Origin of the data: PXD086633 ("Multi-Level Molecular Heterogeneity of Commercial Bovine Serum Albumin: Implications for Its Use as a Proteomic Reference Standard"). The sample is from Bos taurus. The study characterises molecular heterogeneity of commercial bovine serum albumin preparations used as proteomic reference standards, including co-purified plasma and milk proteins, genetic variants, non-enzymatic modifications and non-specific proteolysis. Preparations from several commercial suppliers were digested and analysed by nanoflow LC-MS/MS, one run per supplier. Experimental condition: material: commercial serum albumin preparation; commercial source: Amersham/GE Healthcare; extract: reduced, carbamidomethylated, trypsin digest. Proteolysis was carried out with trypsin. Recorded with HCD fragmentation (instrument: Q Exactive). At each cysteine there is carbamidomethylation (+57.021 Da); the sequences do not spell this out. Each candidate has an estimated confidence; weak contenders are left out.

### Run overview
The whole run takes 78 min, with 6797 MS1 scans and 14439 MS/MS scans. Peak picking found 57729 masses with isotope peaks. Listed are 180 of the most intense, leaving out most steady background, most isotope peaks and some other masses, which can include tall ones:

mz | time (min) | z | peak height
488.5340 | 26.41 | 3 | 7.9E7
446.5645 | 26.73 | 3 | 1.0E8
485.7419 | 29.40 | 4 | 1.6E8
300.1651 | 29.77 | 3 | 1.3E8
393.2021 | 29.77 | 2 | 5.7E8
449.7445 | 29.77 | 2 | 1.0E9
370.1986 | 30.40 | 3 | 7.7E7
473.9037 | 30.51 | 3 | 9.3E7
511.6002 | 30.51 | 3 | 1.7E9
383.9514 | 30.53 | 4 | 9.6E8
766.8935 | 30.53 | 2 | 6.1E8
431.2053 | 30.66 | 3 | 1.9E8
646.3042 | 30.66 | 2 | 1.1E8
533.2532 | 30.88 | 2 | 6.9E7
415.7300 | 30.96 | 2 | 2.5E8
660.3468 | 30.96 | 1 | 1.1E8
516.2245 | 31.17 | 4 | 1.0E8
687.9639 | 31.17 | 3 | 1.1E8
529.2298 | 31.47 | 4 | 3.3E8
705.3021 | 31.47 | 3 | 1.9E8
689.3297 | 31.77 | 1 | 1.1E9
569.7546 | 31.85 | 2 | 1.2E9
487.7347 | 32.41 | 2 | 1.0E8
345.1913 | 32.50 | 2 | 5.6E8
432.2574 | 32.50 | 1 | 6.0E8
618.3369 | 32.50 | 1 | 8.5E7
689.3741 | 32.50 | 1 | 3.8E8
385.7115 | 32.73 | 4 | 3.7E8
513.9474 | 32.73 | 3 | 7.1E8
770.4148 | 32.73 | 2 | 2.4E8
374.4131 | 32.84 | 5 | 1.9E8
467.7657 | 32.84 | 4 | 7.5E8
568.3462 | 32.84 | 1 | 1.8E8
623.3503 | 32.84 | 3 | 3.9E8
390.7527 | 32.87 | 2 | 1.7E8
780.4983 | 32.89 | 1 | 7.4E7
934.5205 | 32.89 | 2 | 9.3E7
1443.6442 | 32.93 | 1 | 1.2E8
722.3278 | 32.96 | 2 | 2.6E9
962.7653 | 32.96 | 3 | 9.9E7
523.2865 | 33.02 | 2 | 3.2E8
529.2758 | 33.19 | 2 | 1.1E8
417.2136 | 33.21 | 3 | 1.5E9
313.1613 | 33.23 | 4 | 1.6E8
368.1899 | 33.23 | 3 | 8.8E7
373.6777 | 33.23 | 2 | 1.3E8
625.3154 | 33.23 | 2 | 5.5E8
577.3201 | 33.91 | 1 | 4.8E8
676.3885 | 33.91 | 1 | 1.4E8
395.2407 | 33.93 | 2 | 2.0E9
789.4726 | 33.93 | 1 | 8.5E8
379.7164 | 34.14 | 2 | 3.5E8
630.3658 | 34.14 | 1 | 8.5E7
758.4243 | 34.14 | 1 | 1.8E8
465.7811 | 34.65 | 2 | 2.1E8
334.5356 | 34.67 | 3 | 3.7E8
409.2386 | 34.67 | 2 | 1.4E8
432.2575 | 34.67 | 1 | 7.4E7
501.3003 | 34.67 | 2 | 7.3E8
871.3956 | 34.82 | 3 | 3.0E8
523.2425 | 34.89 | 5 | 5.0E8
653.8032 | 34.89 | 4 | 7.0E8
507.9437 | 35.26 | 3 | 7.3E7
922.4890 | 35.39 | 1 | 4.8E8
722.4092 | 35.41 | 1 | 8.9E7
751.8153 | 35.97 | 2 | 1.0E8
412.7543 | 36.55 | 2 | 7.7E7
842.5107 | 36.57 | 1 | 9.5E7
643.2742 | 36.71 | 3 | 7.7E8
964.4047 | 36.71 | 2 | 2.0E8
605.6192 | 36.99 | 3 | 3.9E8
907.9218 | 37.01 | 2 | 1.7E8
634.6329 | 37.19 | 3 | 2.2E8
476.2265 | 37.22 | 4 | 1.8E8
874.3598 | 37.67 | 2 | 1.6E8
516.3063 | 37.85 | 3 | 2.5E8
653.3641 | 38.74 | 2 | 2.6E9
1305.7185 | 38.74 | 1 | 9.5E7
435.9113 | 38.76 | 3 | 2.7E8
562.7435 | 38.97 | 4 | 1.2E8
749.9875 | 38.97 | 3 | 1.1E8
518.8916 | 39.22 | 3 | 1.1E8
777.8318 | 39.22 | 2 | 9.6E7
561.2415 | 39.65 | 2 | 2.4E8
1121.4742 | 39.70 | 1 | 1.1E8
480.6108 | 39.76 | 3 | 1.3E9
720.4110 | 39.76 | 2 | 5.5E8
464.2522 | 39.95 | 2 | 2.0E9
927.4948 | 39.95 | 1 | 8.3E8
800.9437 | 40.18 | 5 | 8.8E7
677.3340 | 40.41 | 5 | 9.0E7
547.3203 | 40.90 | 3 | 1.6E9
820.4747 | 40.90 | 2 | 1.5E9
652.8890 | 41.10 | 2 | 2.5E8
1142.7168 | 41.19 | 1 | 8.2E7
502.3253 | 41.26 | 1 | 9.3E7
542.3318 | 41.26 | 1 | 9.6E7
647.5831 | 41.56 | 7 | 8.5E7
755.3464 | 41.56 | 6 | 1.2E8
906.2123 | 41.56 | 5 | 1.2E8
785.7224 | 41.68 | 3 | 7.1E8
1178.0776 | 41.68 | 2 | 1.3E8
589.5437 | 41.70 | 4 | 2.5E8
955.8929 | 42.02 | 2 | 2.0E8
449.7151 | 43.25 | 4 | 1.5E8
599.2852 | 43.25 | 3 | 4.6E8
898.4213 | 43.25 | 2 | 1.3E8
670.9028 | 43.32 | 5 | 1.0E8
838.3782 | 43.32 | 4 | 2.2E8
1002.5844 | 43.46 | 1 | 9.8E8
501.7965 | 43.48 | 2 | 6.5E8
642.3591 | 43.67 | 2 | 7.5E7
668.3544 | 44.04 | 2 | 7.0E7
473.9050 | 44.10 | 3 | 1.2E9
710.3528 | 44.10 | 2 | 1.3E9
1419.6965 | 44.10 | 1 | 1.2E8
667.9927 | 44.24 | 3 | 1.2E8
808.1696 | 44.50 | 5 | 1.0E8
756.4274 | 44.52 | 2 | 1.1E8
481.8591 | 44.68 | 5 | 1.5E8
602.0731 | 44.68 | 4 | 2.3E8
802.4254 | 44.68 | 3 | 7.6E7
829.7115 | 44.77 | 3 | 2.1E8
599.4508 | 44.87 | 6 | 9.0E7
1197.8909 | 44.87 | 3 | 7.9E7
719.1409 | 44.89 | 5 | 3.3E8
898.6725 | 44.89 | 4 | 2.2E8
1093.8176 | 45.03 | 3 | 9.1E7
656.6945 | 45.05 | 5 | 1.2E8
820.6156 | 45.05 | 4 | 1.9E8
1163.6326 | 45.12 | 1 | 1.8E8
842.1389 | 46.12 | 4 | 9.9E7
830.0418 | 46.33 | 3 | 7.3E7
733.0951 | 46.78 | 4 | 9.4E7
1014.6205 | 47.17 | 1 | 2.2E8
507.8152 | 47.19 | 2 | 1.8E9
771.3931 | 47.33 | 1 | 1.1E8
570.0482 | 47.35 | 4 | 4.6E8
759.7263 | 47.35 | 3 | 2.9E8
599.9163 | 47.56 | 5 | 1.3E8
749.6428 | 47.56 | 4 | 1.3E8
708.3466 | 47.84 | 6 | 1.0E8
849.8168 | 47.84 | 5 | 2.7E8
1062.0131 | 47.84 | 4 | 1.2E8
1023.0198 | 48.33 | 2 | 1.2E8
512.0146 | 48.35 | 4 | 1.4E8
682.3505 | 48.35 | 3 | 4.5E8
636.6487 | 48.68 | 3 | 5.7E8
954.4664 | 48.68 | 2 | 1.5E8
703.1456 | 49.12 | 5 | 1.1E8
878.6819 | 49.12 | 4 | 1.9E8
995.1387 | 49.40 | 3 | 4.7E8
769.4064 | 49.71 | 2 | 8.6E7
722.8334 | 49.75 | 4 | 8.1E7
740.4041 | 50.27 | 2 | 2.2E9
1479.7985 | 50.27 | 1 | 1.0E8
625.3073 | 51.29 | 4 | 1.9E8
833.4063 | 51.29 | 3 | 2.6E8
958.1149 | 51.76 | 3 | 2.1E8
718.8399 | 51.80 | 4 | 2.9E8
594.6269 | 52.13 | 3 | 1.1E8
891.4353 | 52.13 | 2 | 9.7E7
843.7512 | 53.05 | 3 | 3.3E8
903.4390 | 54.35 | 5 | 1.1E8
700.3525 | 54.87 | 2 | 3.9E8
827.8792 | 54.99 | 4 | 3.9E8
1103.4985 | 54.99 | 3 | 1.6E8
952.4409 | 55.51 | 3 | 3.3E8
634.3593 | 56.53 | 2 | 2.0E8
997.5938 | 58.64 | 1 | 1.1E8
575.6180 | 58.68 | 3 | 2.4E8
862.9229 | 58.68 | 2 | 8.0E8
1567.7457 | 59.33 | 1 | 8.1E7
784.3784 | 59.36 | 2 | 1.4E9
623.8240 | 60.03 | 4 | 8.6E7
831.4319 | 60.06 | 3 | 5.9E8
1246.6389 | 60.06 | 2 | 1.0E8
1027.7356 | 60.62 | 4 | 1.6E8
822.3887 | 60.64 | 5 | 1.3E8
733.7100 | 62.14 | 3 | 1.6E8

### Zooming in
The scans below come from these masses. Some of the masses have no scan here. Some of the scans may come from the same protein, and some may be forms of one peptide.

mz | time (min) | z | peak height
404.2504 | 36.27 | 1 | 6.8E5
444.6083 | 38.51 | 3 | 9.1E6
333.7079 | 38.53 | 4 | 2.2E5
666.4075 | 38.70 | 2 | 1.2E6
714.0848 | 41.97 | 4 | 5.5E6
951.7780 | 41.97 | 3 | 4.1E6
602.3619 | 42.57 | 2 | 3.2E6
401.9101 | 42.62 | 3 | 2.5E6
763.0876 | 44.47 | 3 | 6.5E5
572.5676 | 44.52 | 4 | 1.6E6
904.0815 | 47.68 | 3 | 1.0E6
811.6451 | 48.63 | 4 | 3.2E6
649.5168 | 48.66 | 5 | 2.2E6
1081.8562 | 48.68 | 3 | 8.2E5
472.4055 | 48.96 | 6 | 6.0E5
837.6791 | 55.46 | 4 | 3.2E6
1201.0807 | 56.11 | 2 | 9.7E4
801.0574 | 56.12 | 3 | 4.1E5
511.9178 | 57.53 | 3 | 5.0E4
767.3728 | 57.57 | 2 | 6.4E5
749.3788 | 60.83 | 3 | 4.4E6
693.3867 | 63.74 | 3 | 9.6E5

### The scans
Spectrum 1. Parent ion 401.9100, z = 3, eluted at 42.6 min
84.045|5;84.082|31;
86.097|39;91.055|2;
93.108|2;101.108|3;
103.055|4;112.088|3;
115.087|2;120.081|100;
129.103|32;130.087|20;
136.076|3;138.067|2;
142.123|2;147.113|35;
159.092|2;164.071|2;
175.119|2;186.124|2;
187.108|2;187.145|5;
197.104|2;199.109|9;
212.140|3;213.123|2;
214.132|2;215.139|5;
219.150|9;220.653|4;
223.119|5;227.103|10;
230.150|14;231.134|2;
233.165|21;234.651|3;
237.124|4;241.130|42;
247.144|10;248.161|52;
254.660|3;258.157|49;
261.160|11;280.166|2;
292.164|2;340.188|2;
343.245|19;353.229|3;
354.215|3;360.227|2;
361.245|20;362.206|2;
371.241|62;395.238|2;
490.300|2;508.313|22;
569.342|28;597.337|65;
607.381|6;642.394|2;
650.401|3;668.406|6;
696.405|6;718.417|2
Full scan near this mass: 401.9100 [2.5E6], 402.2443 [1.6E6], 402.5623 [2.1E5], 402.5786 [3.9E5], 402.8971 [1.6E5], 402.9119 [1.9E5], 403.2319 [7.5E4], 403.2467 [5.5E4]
Putative peptide: TRIPEVFLTK (99%)
Protein: a variant or close relative of Vitamin D-binding protein (GC, Q3MHN5)
Annotated peaks: 147.11 (y1), 248.16 (y2), 361.25 (y3), 508.31 (y4), 254.66 (y4^2+), 607.38 (y5), 258.16 (b2), 371.24 (b3), 186.12 (b3^2+), 234.65 (b4^2+), 597.34 (b5), 696.41 (b6), 129.10 (y1-H2O), 130.09 (y1-NH3), 230.15 (y2-H2O), 231.13 (y2-NH3), 490.30 (y4-H2O), 718.42 (y6-H2O), 241.13 (b2-NH3), 353.23 (b3-H2O), 354.22 (b3-NH3), 343.25 (a3), 569.34 (a5), 668.41 (a6), 187.15 (int. LT-CO), 199.11 (int. PE-CO), 215.14 (int. LT), 219.15 (int. VF-CO), 227.10 (int. PE), 233.17 (int. FL-CO), 247.14 (int. VF), 261.16 (int. FL), 340.19 (int. IPE), 360.23 (int. VFL), 362.21 (int. FLT), 84.05 (imm(E-H2O)), 84.08 (imm(K-NH3)), 86.10 (imm(L/I)), 101.11 (imm(K)), 112.09 (imm(R-NH3)), 120.08 (imm(F))

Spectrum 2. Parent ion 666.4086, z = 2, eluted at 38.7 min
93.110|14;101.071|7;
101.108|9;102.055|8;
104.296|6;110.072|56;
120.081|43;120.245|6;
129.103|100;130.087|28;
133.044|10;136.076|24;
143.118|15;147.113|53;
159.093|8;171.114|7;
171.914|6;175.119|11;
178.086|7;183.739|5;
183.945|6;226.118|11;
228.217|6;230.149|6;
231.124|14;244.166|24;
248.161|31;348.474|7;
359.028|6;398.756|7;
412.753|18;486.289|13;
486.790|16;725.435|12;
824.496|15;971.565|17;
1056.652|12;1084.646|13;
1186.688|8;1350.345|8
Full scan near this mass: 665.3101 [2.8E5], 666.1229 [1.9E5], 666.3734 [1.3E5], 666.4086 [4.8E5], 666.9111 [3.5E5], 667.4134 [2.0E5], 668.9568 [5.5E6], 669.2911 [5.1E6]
Relative to scan 1, this peptide measures about 128.09 Da heavier. Recurring here: that scan's y1 and y2. Moved by the same mass: that scan's b5 to 725.44 (b6 here), b6 to 824.50 (b7 here).
Putative peptide: KTRIPEVFLTK (99%)
Protein: a variant or close relative of Vitamin D-binding protein (GC, Q3MHN5)
Annotated peaks: 147.11 (y1), 248.16 (y2), 230.15 (b2), 725.44 (b6), 824.50 (b7), 412.75 (b7^2+), 971.57 (b8), 486.29 (b8^2+), 1084.65 (b9), 129.10 (y1-H2O), 130.09 (y1-NH3), 1186.69 (y10-NH3), 101.11 (a1), 1056.65 (a9), 102.06 (imm(E)), 120.08 (imm(F))

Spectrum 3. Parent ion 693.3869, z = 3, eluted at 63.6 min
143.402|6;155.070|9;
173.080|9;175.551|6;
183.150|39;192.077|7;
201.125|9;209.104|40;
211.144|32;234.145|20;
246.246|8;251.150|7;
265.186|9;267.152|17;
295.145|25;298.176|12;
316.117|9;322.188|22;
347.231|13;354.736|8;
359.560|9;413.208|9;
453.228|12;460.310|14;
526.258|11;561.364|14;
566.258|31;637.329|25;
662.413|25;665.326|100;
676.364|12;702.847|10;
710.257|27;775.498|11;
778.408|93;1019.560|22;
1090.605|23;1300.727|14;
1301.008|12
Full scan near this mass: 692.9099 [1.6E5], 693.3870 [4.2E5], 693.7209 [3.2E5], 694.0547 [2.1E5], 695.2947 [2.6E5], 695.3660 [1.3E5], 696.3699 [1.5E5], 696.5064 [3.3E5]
Putative peptide: AHLEDVLPLAEDITTILSK (99%)
Protein: Vitamin D-binding protein (GC, Q3MHN5)
Annotated peaks: 234.15 (y2), 347.23 (y3), 460.31 (y4), 561.36 (y5), 662.41 (y6), 775.50 (y7), 1019.56 (y9), 1090.61 (y10), 1300.73 (y12), 209.10 (b2), 322.19 (b3), 566.26 (b5), 665.33 (b6), 778.41 (b7), 637.33 (a6), 183.15 (int. LP-CO), 201.13 (int. LS), 211.14 (int. LP), 251.15 (int. HL), 316.12 (int. AED)

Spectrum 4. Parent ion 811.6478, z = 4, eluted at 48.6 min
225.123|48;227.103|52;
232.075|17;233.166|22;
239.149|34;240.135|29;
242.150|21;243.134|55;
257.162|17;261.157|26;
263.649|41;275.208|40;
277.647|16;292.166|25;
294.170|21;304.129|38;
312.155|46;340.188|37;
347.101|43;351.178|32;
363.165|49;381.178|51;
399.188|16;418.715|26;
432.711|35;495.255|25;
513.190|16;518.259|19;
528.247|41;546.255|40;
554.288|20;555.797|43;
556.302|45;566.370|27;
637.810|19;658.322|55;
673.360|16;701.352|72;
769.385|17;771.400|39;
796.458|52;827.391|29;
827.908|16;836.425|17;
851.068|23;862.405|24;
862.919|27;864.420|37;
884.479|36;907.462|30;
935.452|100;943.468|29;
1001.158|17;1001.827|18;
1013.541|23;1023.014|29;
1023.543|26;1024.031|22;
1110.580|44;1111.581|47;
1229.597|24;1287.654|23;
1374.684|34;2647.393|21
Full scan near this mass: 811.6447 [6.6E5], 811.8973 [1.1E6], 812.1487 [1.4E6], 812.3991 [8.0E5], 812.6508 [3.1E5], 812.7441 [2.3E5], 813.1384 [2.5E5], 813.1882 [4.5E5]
Putative peptide: ELSSFIQKGQELCADYSENTFTEYKKK (90%)
Protein: Vitamin D-binding protein (GC, Q3MHN5)
Annotated peaks: 275.21 (y2), 566.37 (y4), 796.46 (y6), 1287.65 (y10), 1374.68 (y11), 769.39 (y12^2+), 862.41 (y14^2+), 1001.16 (y25^3+), 243.13 (b2), 935.45 (b16^2+), 225.12 (b2-H2O), 312.16 (b3-H2O), 399.19 (b4-H2O), 546.26 (b5-H2O), 1229.60 (b11-H2O), 347.10 (int. CAD), 363.17 (int. NTF)

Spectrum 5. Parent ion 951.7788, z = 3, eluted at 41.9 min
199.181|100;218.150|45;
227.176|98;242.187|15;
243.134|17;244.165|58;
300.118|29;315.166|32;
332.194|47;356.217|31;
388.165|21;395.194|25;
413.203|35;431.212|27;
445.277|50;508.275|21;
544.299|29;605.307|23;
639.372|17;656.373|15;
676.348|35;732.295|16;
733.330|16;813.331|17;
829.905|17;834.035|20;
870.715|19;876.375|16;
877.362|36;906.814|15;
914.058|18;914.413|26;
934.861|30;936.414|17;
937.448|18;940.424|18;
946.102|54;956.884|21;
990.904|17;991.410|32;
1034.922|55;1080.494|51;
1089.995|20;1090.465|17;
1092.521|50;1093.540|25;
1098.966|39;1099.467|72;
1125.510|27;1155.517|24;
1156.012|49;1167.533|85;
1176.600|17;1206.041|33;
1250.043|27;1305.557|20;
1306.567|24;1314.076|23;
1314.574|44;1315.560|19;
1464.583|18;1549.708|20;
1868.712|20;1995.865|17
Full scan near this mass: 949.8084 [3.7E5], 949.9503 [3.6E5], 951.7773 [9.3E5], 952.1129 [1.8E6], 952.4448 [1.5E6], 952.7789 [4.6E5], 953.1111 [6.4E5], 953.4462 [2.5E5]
Putative peptide: ILESTLKSLDECCHSESSTACLNAK (99%)
Protein: Vitamin D-binding protein (GC, Q3MHN5)
Annotated peaks: 218.15 (y2), 332.19 (y3), 445.28 (y4), 605.31 (y5), 676.35 (y6), 1080.49 (y10), 1167.53 (y11), 877.36 (y15^2+), 1868.71 (y16), 934.86 (y16^2+), 991.41 (y17^2+), 1034.92 (y18^2+), 1098.97 (y19^2+), 1155.52 (y20^2+), 1206.04 (y21^2+), 1314.08 (y23^2+), 227.18 (b2), 356.22 (b3), 544.30 (b5), 1549.71 (b13), 315.17 (y3-NH3), 1090.47 (y19-NH3^2+), 1305.56 (y23-NH3^2+), 639.37 (b6-H2O), 199.18 (a2), 946.10 (precursor-NH3^3+), 242.19 (int. LK), 243.13 (int. LE), 388.17 (int. CLN), 431.21 (int. LEST), 1099.47 (y19^2+ isotope), 1156.01 (y20^2+ isotope), 1314.57 (y23^2+ isotope)

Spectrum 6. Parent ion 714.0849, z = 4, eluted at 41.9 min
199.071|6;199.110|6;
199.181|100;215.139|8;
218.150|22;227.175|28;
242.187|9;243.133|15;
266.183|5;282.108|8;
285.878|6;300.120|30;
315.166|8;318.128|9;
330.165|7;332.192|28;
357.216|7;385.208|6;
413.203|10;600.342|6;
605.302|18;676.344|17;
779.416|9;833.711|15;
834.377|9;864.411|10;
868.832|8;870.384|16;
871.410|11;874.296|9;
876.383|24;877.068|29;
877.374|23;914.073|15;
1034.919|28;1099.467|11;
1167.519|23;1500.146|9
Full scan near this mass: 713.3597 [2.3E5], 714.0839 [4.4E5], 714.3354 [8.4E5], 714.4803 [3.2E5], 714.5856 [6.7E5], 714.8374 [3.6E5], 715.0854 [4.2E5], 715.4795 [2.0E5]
The same neutral mass as scan 5, in a different charge state and at about the same time. Recurring here: scan 5's b2, y2, y3, y5, y6, y11 and y18^2+.
Putative peptide: ILESTLKSLDECCHSESSTACLNAK (90%)
Protein: Vitamin D-binding protein (GC, Q3MHN5)
Annotated peaks: 218.15 (y2), 332.19 (y3), 605.30 (y5), 676.34 (y6), 864.41 (y8), 1167.52 (y11), 1034.92 (y18^2+), 876.38 (y23^3+), 914.07 (y24^3+), 227.18 (b2), 315.17 (y3-NH3), 330.17 (y6-NH3^2+), 868.83 (y15-NH3^2+), 199.18 (a2), 215.14 (int. TL), 242.19 (int. LK), 243.13 (int. LE), 300.12 (int. EST-H2O), 318.13 (int. EST)

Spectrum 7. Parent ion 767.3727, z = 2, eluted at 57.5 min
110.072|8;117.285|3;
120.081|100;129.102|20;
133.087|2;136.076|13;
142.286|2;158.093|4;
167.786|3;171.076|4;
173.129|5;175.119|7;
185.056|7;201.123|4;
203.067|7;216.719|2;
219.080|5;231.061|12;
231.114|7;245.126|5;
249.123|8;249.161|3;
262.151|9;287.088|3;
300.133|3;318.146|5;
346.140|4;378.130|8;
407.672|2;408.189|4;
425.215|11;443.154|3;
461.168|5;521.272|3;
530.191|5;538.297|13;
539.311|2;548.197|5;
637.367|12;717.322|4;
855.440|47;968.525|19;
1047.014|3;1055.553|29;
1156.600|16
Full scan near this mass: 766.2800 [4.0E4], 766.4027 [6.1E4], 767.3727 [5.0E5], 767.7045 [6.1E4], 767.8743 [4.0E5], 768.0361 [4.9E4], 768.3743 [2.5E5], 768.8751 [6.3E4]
Putative peptide: DDFTSLSMVLYSR (99%)
Protein: a variant or close relative of Vitamin D-binding protein (GC, Q3MHN5)
Annotated peaks: 175.12 (y1), 262.15 (y2), 425.22 (y3), 538.30 (y4), 637.37 (y5), 855.44 (y7), 968.53 (y8), 1055.55 (y9), 1156.60 (y10), 231.06 (b2), 378.13 (b3), 158.09 (y1-NH3), 245.13 (y2-NH3), 408.19 (y3-NH3), 521.27 (y4-NH3), 461.17 (b4-H2O), 548.20 (b5-H2O), 203.07 (a2), 173.13 (int. SL-CO), 201.12 (int. SL), 219.08 (int. SM), 231.11 (int. FT-H2O), 249.12 (int. FT), 318.15 (int. SMV), 120.08 (imm(F)), 136.08 (imm(Y))

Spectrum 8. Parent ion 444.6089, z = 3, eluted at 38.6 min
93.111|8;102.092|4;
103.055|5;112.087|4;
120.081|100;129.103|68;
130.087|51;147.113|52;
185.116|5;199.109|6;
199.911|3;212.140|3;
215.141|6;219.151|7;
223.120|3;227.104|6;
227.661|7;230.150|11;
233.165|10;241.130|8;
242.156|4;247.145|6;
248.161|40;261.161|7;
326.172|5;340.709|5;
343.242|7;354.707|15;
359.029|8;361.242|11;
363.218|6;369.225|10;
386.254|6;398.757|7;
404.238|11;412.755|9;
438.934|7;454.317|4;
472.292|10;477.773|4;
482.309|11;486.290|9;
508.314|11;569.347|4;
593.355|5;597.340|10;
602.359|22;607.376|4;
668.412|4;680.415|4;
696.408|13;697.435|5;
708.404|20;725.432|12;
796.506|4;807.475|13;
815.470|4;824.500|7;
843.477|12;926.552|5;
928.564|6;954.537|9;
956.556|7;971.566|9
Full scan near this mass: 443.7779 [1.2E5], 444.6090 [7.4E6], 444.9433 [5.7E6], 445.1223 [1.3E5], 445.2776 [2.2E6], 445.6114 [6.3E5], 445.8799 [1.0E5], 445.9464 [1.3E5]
The same neutral mass as scan 2, in a different charge state and at about the same time. Recurring here: that scan's b2, b6, b7, b7^2+, b8, b8^2+, y1 and y2.
Putative peptide: KTRIPEVFLTK (99%)
Protein: a variant or close relative of Vitamin D-binding protein (GC, Q3MHN5)
Annotated peaks: 147.11 (y1), 248.16 (y2), 361.24 (y3), 508.31 (y4), 607.38 (y5), 602.36 (y10^2+), 230.15 (b2), 386.25 (b3), 725.43 (b6), 363.22 (b6^2+), 824.50 (b7), 412.76 (b7^2+), 971.57 (b8), 486.29 (b8^2+), 593.36 (b10^2+), 129.10 (y1-H2O), 130.09 (y1-NH3), 815.47 (y7-H2O), 212.14 (b2-H2O), 369.23 (b3-NH3), 185.12 (b3-NH3^2+), 482.31 (b4-NH3), 708.40 (b6-NH3), 354.71 (b6-NH3^2+), 807.48 (b7-NH3), 404.24 (b7-NH3^2+), 954.54 (b8-NH3), 477.77 (b8-NH3^2+), 697.44 (a6), 796.51 (a7), 438.93 (precursor-NH3^3+), 199.11 (int. PE-CO), 215.14 (int. LT), 219.15 (int. VF-CO), 227.10 (int. PE), 233.17 (int. FL-CO), 247.15 (int. VF), 261.16 (int. FL), 326.17 (int. PEV), 112.09 (imm(R-NH3)), 120.08 (imm(F))

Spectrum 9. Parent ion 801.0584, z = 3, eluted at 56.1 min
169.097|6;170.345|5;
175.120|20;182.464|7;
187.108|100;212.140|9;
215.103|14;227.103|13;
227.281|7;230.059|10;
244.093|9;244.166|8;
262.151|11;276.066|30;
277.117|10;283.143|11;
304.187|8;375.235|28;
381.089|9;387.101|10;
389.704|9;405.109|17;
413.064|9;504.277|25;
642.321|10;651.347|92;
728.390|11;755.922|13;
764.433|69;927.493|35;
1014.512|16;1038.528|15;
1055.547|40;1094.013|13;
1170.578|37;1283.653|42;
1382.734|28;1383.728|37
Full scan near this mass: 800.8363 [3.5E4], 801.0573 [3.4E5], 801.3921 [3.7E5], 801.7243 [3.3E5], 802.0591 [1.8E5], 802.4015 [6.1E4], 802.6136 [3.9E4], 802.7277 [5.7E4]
Putative peptide: DVCDEGNTKVLDQYIFELSR (99%)
Protein: Vitamin D-binding protein (GC, Q3MHN5)
Annotated peaks: 175.12 (y1), 262.15 (y2), 375.24 (y3), 504.28 (y4), 651.35 (y5), 764.43 (y6), 927.49 (y7), 1055.55 (y8), 1170.58 (y9), 1283.65 (y10), 1382.73 (y11), 755.92 (y12^2+), 215.10 (b2), 1038.53 (y8-NH3), 187.11 (a2), 244.09 (int. DQ), 276.07 (int. CD), 277.12 (int. FE), 405.11 (int. CDE), 1383.73 (y11 isotope)

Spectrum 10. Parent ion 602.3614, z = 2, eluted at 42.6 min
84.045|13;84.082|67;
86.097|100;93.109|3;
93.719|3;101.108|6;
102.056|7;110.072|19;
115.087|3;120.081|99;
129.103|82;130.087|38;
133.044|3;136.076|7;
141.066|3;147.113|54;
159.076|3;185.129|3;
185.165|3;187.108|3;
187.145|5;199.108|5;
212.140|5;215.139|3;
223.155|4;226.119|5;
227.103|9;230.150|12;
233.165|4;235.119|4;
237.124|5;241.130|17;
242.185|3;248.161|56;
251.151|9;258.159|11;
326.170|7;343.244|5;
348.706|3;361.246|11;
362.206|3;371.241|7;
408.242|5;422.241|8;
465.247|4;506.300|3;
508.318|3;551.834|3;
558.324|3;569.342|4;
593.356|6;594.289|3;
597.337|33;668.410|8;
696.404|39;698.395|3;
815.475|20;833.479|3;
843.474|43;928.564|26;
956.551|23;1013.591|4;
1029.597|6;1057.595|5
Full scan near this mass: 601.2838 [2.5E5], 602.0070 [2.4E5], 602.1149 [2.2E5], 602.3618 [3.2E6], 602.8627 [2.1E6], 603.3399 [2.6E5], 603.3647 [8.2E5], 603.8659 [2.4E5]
The same neutral mass as scan 1, at another charge and at about the same time. The peaks in common include that scan's b2, b3, b5, b6, y1, y2, y3 and y4.
Putative peptide: TRIPEVFLTK (99%)
Protein: a variant or close relative of Vitamin D-binding protein (GC, Q3MHN5)
Annotated peaks: 147.11 (y1), 248.16 (y2), 361.25 (y3), 508.32 (y4), 833.48 (y7), 551.83 (y9^2+), 258.16 (b2), 371.24 (b3), 597.34 (b5), 696.40 (b6), 348.71 (b6^2+), 843.47 (b7), 422.24 (b7^2+), 956.55 (b8), 129.10 (y1-H2O), 130.09 (y1-NH3), 230.15 (y2-H2O), 815.48 (y7-H2O), 241.13 (b2-NH3), 343.24 (a3), 569.34 (a5), 668.41 (a6), 928.56 (a8), 593.36 (precursor-H2O^2+), 187.15 (int. LT-CO), 199.11 (int. PE-CO), 215.14 (int. LT), 227.10 (int. PE), 326.17 (int. PEV), 362.21 (int. FLT), 84.05 (imm(E-H2O)), 84.08 (imm(K-NH3)), 86.10 (imm(L/I)), 101.11 (imm(K)), 102.06 (imm(E)), 120.08 (imm(F))

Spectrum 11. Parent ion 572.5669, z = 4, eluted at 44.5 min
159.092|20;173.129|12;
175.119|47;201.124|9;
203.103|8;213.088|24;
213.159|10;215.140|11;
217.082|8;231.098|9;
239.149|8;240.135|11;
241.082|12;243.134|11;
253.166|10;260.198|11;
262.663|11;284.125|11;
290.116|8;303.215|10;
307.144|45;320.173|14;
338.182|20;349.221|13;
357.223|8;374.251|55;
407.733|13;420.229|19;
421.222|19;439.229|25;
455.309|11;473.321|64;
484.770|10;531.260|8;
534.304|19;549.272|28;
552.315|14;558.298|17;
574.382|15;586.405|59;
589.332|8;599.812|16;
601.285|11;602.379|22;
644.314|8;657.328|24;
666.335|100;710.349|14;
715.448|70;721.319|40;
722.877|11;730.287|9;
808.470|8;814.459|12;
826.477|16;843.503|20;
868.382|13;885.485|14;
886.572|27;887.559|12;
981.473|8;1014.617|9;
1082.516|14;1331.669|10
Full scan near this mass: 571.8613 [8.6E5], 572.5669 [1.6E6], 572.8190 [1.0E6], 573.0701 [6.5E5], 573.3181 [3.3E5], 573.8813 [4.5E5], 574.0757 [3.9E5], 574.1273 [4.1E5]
Putative peptide: LRGKFPDATETDLQELVAKR (99%)
Protein: Vitamin D-binding protein (GC, Q3MHN5)
Annotated peaks: 175.12 (y1), 303.22 (y2), 374.25 (y3), 473.32 (y4), 586.41 (y5), 715.45 (y6), 843.50 (y7), 455.31 (b4), 602.38 (b5), 814.46 (b7), 407.73 (b7^2+), 558.30 (b10^2+), 1331.67 (b12), 666.34 (b12^2+), 722.88 (b13^2+), 357.22 (y3-NH3), 349.22 (y6-H2O^2+), 826.48 (y7-NH3), 253.17 (b2-NH3), 484.77 (b9-H2O^2+), 599.81 (b11-H2O^2+), 657.33 (b12-H2O^2+), 574.38 (a5), 203.10 (int. TE-CO), 213.09 (int. PD), 213.16 (int. LV), 215.14 (int. EL-CO), 217.08 (int. TD), 231.10 (int. TE), 243.13 (int. EL), 284.13 (int. PDA)

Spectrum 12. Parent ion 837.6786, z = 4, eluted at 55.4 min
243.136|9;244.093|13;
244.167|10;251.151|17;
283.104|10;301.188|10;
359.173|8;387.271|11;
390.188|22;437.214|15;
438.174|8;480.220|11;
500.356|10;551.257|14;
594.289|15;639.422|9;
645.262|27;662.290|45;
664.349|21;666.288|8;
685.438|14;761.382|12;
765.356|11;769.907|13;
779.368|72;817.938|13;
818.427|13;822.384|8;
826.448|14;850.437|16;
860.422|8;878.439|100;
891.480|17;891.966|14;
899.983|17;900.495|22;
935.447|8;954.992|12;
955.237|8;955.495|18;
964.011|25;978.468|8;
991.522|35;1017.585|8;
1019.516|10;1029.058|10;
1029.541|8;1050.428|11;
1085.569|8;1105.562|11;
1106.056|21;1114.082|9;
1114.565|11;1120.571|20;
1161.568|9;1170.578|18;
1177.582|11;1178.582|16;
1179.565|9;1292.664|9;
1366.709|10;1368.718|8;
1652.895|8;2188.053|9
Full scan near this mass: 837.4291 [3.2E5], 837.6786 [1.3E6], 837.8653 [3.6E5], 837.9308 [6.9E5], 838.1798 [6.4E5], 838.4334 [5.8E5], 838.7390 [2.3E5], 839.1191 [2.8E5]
Putative peptide: MLPPWLGLGPWGQVDRVPGPEGLGCVCSRR selected as M+1 (25%); else something else (75%)
Annotated peaks: 850.44 (y15^2+), 1029.06 (b19^2+), 991.52 (b18-H2O^2+)

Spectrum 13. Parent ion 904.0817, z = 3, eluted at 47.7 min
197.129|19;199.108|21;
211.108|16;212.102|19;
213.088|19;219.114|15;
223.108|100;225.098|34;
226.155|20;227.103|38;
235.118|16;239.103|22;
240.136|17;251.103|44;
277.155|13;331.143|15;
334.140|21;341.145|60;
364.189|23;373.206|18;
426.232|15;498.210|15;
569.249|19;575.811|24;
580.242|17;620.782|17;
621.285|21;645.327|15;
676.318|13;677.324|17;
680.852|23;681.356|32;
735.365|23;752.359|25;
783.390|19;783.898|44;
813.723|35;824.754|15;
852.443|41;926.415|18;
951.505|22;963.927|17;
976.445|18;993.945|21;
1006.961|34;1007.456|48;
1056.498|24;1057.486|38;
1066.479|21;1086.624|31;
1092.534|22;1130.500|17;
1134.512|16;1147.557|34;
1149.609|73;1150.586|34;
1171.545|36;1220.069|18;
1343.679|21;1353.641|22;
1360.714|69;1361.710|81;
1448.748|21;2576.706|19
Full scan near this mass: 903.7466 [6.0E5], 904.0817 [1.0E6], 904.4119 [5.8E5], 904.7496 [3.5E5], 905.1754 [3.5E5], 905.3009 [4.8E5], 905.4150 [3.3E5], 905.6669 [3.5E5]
Putative peptide: SYLSM(ox)VGSCCTSPNPTVCFLKER selected as M+1 (85%); else something else (15%)
Protein: Vitamin D-binding protein (GC, Q3MHN5)
Annotated peaks: 852.44 (y6), 951.51 (y7), 1149.61 (y9), 1360.71 (y11), 680.85 (y11^2+), 1006.96 (y17^2+), 1056.50 (y18^2+), 251.10 (b2), 364.19 (b3), 1343.68 (y11-NH3), 926.42 (y15-NH3^2+), 580.24 (b5-H2O), 223.11 (a2), 681.36 (y11^2+ isotope), 1007.46 (y17^2+ isotope), 1361.71 (y11 isotope)

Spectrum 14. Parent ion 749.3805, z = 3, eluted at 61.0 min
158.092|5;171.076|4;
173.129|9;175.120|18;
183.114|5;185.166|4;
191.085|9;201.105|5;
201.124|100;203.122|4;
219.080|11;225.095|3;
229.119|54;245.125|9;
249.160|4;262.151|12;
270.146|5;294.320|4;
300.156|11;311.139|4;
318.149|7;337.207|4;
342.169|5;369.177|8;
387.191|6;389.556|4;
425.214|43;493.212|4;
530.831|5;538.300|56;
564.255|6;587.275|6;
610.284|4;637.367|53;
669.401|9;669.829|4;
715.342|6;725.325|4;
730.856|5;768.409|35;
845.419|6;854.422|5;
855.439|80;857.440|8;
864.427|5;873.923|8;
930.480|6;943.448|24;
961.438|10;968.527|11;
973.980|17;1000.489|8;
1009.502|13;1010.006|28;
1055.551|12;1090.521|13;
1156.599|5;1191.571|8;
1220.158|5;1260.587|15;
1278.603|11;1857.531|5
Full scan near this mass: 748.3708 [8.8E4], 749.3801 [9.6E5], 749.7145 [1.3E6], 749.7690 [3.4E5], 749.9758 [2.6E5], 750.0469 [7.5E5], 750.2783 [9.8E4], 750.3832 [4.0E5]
Against scan 7, this peptide measures about 712.39 Da heavier. Shared peaks include scan 7's y2, y3, y4, y5, y7, y8, y9 and y10. Shifted by that mass: scan 7's b2 to 943.45 (b9 here), b3 to 1090.52 (b10 here).
Putative peptide: DLASLGRDDFTSLSMVLYSR (99%)
Protein: a variant or close relative of Vitamin D-binding protein (GC, Q3MHN5)
Annotated peaks: 175.12 (y1), 262.15 (y2), 425.21 (y3), 538.30 (y4), 637.37 (y5), 768.41 (y6), 855.44 (y7), 968.53 (y8), 1055.55 (y9), 1156.60 (y10), 845.42 (y14^2+), 873.92 (y15^2+), 930.48 (y16^2+), 973.98 (y17^2+), 1009.50 (y18^2+), 229.12 (b2), 300.16 (b3), 387.19 (b4), 943.45 (b9), 1090.52 (b10), 1191.57 (b11), 1278.60 (b12), 158.09 (y1-NH3), 245.13 (y2-NH3), 1000.49 (y18-H2O^2+), 369.18 (b4-H2O), 587.28 (b11-H2O^2+), 1260.59 (b12-H2O), 730.86 (b14-H2O^2+), 201.12 (a2), 191.09 (int. SM-CO), 219.08 (int. SM), 318.15 (int. SMV), 1010.01 (y18^2+ isotope)

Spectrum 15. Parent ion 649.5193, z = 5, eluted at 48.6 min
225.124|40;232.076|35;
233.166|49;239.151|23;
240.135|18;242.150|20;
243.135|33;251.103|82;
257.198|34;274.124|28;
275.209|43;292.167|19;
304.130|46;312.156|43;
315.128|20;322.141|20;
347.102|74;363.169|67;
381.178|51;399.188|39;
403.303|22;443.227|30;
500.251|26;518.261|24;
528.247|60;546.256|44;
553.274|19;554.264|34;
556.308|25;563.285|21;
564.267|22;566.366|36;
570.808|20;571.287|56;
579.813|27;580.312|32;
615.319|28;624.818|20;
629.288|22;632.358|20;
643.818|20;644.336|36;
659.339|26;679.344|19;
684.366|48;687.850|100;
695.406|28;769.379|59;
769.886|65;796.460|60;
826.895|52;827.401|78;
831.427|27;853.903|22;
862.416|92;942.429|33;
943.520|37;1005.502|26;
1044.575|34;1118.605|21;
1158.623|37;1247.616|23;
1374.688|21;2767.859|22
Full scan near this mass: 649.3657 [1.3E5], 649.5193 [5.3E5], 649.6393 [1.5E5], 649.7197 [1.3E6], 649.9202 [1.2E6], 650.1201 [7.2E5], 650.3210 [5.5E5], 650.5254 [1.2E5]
Same neutral mass as scan 4, at another charge and at about the same time. The peaks in common include that scan's b2, y2, y4, y6, y11, y12^2+ and y14^2+.
Putative peptide: ELSSFIQKGQELCADYSENTFTEYKKK (99%)
Protein: Vitamin D-binding protein (GC, Q3MHN5)
Annotated peaks: 275.21 (y2), 403.30 (y3), 566.37 (y4), 695.41 (y5), 796.46 (y6), 943.52 (y7), 1044.58 (y8), 1158.62 (y9), 579.81 (y9^2+), 644.34 (y10^2+), 1374.69 (y11), 687.85 (y11^2+), 769.38 (y12^2+), 826.90 (y13^2+), 862.42 (y14^2+), 942.43 (y15^2+), 243.14 (b2), 564.27 (b5), 1247.62 (b11), 853.90 (b15^2+), 257.20 (y2-H2O), 570.81 (y9-H2O^2+), 679.34 (y11-NH3^2+), 225.12 (b2-H2O), 312.16 (b3-H2O), 399.19 (b4-H2O), 546.26 (b5-H2O), 659.34 (b6-H2O), 615.32 (b11-H2O^2+), 232.08 (int. CA), 242.15 (int. IQ), 251.10 (int. YS), 274.12 (int. LC), 292.17 (int. YK), 304.13 (int. SSF-H2O), 315.13 (int. GQE), 322.14 (int. SSF), 347.10 (int. CAD), 363.17 (int. NTF), 443.23 (int. KGQE), 580.31 (y9^2+ isotope), 769.89 (y12^2+ isotope), 827.40 (y13^2+ isotope)

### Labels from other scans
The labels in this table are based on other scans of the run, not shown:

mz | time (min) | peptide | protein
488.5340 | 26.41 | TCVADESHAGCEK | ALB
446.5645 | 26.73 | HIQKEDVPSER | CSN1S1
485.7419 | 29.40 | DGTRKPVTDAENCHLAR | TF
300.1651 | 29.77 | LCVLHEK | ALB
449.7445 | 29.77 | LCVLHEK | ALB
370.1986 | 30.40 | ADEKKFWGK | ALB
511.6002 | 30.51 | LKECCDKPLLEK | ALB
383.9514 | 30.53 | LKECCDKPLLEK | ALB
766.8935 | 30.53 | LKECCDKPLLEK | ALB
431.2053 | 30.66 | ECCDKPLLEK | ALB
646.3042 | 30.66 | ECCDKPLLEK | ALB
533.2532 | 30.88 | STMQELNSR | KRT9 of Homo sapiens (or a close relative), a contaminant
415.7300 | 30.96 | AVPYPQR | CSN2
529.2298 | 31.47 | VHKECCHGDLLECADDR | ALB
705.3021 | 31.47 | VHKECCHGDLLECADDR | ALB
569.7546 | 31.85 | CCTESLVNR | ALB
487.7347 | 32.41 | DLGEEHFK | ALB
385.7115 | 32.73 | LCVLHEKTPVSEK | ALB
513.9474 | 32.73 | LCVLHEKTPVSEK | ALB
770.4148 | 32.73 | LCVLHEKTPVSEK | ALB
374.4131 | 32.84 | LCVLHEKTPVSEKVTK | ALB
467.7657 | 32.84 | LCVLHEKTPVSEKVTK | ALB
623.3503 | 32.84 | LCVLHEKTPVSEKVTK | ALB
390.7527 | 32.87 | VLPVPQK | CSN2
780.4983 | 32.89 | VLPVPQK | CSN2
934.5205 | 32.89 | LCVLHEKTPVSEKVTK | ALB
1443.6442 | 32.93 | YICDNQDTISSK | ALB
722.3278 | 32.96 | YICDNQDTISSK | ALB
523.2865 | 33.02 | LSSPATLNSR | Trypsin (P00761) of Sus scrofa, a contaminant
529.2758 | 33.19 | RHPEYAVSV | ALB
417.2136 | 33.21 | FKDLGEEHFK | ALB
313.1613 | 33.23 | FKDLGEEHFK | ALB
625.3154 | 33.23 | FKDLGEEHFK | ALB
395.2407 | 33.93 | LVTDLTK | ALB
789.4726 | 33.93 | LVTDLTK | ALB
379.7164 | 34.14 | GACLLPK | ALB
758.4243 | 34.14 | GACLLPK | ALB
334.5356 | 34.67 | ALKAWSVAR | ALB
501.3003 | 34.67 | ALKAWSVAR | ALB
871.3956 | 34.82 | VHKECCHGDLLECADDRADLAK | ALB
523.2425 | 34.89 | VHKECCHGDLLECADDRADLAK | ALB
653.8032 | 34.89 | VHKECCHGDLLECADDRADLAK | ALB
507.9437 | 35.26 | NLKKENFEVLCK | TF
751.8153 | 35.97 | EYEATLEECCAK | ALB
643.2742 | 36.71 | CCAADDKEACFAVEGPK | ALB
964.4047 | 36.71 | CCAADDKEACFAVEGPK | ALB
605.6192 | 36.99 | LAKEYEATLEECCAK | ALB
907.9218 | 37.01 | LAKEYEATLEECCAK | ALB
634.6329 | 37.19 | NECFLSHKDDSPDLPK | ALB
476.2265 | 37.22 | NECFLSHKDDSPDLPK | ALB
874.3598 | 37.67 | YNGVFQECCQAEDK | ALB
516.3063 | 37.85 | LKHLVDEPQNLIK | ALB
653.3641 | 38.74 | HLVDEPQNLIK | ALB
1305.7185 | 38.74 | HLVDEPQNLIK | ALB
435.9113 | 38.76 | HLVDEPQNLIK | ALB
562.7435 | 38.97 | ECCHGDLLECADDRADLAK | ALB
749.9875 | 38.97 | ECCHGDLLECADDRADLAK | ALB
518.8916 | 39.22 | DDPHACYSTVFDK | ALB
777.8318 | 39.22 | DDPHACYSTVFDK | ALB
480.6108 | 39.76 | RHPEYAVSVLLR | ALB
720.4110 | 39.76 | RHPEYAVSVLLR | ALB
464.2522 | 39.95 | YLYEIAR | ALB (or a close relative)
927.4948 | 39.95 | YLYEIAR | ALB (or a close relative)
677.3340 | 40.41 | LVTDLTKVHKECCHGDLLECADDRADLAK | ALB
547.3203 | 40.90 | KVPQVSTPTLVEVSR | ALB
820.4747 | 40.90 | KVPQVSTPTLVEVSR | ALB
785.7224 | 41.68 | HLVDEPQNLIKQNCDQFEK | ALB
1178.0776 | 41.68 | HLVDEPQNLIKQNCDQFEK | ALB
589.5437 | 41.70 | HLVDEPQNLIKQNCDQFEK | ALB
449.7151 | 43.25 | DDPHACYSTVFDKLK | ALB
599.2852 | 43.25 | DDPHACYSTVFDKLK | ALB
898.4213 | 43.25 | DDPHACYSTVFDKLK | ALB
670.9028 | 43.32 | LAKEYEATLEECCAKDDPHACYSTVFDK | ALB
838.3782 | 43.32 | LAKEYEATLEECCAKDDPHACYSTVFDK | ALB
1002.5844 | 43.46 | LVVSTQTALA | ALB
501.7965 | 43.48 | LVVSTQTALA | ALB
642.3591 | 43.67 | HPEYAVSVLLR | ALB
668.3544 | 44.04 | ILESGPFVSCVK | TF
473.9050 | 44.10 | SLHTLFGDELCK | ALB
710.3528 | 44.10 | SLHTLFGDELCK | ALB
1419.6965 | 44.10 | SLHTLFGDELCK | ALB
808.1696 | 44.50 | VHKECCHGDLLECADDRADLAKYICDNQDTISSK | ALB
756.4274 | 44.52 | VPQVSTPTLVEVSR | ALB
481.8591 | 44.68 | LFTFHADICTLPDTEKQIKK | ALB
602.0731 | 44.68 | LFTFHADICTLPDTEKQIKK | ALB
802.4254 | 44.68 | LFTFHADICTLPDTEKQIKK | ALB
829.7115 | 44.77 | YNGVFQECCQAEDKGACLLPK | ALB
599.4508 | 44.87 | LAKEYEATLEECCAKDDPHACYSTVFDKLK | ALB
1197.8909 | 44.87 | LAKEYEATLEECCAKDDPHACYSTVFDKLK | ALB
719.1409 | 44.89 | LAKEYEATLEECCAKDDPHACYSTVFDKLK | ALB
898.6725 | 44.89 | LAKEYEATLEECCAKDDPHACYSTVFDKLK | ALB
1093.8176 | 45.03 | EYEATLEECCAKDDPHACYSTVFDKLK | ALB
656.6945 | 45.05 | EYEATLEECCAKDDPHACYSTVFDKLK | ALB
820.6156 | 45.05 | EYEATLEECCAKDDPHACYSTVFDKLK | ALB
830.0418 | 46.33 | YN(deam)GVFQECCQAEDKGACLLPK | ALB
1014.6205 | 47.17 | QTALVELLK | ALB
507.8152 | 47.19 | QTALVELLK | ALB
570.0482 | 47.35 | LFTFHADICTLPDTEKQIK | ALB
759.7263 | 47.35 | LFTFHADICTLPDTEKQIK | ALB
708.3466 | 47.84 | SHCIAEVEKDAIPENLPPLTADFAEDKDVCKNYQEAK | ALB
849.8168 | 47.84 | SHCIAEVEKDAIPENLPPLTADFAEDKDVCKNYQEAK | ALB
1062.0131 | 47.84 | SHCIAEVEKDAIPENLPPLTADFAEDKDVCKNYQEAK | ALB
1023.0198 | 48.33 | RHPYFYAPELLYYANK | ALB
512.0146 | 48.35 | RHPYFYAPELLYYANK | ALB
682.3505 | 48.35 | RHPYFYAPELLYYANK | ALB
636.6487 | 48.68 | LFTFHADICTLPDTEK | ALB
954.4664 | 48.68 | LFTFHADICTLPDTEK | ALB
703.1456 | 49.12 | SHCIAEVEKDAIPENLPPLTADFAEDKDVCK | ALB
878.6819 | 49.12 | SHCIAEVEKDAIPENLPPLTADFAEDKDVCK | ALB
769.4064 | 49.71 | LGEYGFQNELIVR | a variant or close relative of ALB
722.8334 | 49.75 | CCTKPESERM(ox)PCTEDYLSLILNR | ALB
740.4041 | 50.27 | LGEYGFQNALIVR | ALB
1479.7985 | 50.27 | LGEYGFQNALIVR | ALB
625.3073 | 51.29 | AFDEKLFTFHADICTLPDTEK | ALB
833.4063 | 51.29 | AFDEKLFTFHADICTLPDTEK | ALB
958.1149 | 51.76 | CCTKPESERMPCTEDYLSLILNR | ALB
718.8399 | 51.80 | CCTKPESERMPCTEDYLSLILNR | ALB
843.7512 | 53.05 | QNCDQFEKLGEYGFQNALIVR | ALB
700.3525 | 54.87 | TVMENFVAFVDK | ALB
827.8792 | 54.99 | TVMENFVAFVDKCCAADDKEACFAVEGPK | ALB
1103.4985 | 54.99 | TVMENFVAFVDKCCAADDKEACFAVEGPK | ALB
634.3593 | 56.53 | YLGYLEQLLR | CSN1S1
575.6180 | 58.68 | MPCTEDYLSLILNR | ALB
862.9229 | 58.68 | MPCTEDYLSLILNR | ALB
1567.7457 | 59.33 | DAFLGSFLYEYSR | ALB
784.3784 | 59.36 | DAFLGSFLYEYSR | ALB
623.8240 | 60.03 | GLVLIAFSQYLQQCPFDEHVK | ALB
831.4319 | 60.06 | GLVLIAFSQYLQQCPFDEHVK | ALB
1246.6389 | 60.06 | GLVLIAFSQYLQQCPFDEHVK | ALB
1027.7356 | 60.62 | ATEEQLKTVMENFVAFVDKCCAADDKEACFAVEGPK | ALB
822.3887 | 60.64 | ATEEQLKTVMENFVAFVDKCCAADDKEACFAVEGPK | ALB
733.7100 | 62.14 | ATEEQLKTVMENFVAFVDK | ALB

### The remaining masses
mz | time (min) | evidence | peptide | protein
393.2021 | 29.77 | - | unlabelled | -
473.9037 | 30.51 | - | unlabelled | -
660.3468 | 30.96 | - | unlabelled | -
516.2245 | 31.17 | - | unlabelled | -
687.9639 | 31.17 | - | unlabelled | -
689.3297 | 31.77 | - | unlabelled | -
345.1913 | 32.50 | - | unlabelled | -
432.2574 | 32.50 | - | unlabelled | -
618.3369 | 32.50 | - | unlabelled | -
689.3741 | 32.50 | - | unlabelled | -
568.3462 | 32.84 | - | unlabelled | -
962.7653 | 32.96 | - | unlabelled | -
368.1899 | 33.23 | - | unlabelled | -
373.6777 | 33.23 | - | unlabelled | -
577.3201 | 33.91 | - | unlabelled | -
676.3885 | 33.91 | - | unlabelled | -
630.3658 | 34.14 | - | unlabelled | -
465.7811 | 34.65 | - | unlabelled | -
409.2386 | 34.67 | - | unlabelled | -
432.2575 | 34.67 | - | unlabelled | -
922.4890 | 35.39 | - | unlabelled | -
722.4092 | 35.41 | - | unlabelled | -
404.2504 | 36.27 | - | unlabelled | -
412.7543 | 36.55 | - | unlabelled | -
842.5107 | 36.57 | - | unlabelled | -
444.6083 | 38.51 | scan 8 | KTRIPEVFLTK | a variant or close relative of GC
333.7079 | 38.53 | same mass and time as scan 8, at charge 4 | KTRIPEVFLTK | a variant or close relative of GC
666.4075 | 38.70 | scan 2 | KTRIPEVFLTK | a variant or close relative of GC
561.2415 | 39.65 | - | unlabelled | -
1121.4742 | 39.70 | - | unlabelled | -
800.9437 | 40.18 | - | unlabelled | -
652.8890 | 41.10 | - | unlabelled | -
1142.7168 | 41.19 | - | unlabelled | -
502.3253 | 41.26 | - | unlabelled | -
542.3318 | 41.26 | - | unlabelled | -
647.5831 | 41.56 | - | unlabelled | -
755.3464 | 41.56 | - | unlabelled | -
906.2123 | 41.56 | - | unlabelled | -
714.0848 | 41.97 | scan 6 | ILESTLKSLDECCHSESSTACLNAK | GC
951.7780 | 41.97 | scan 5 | ILESTLKSLDECCHSESSTACLNAK | GC
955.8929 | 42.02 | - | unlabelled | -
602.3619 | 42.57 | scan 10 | TRIPEVFLTK | a variant or close relative of GC
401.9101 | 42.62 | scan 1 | TRIPEVFLTK | a variant or close relative of GC
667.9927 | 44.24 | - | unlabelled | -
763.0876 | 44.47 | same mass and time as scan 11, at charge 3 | LRGKFPDATETDLQELVAKR | GC
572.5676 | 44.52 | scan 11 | LRGKFPDATETDLQELVAKR | GC
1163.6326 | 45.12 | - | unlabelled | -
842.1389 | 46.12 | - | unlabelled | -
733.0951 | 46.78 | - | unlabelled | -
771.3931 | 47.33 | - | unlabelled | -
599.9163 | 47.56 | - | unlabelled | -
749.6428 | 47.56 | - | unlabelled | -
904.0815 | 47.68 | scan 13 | SYLSM(ox)VGSCCTSPNPTVCFLKER selected as M+1 | GC
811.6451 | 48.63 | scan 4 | ELSSFIQKGQELCADYSENTFTEYKKK | GC
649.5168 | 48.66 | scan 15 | ELSSFIQKGQELCADYSENTFTEYKKK | GC
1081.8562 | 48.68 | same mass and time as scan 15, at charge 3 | ELSSFIQKGQELCADYSENTFTEYKKK | GC
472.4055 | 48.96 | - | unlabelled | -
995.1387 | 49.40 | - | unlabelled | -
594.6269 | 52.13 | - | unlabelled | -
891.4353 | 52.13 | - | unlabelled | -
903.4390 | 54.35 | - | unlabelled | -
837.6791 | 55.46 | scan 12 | MLPPWLGLGPWGQVDRVPGPEGLGCVCSRR selected as M+1 (only a guess) | -
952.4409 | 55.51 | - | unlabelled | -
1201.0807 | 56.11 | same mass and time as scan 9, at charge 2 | DVCDEGNTKVLDQYIFELSR | GC
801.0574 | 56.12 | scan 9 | DVCDEGNTKVLDQYIFELSR | GC
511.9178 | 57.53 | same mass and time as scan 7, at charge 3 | DDFTSLSMVLYSR | a variant or close relative of GC
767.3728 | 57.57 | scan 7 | DDFTSLSMVLYSR | a variant or close relative of GC
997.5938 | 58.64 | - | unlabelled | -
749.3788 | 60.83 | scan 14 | DLASLGRDDFTSLSMVLYSR | a variant or close relative of GC
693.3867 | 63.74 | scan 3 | AHLEDVLPLAEDITTILSK | GC

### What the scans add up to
- Scans 1, 2, 3, 4, 5, 6, 7, 8, 9, 10, 11, 13, 14 and 15: 10 peptides of Vitamin D-binding protein (GC, Q3MHN5) or of its close relatives.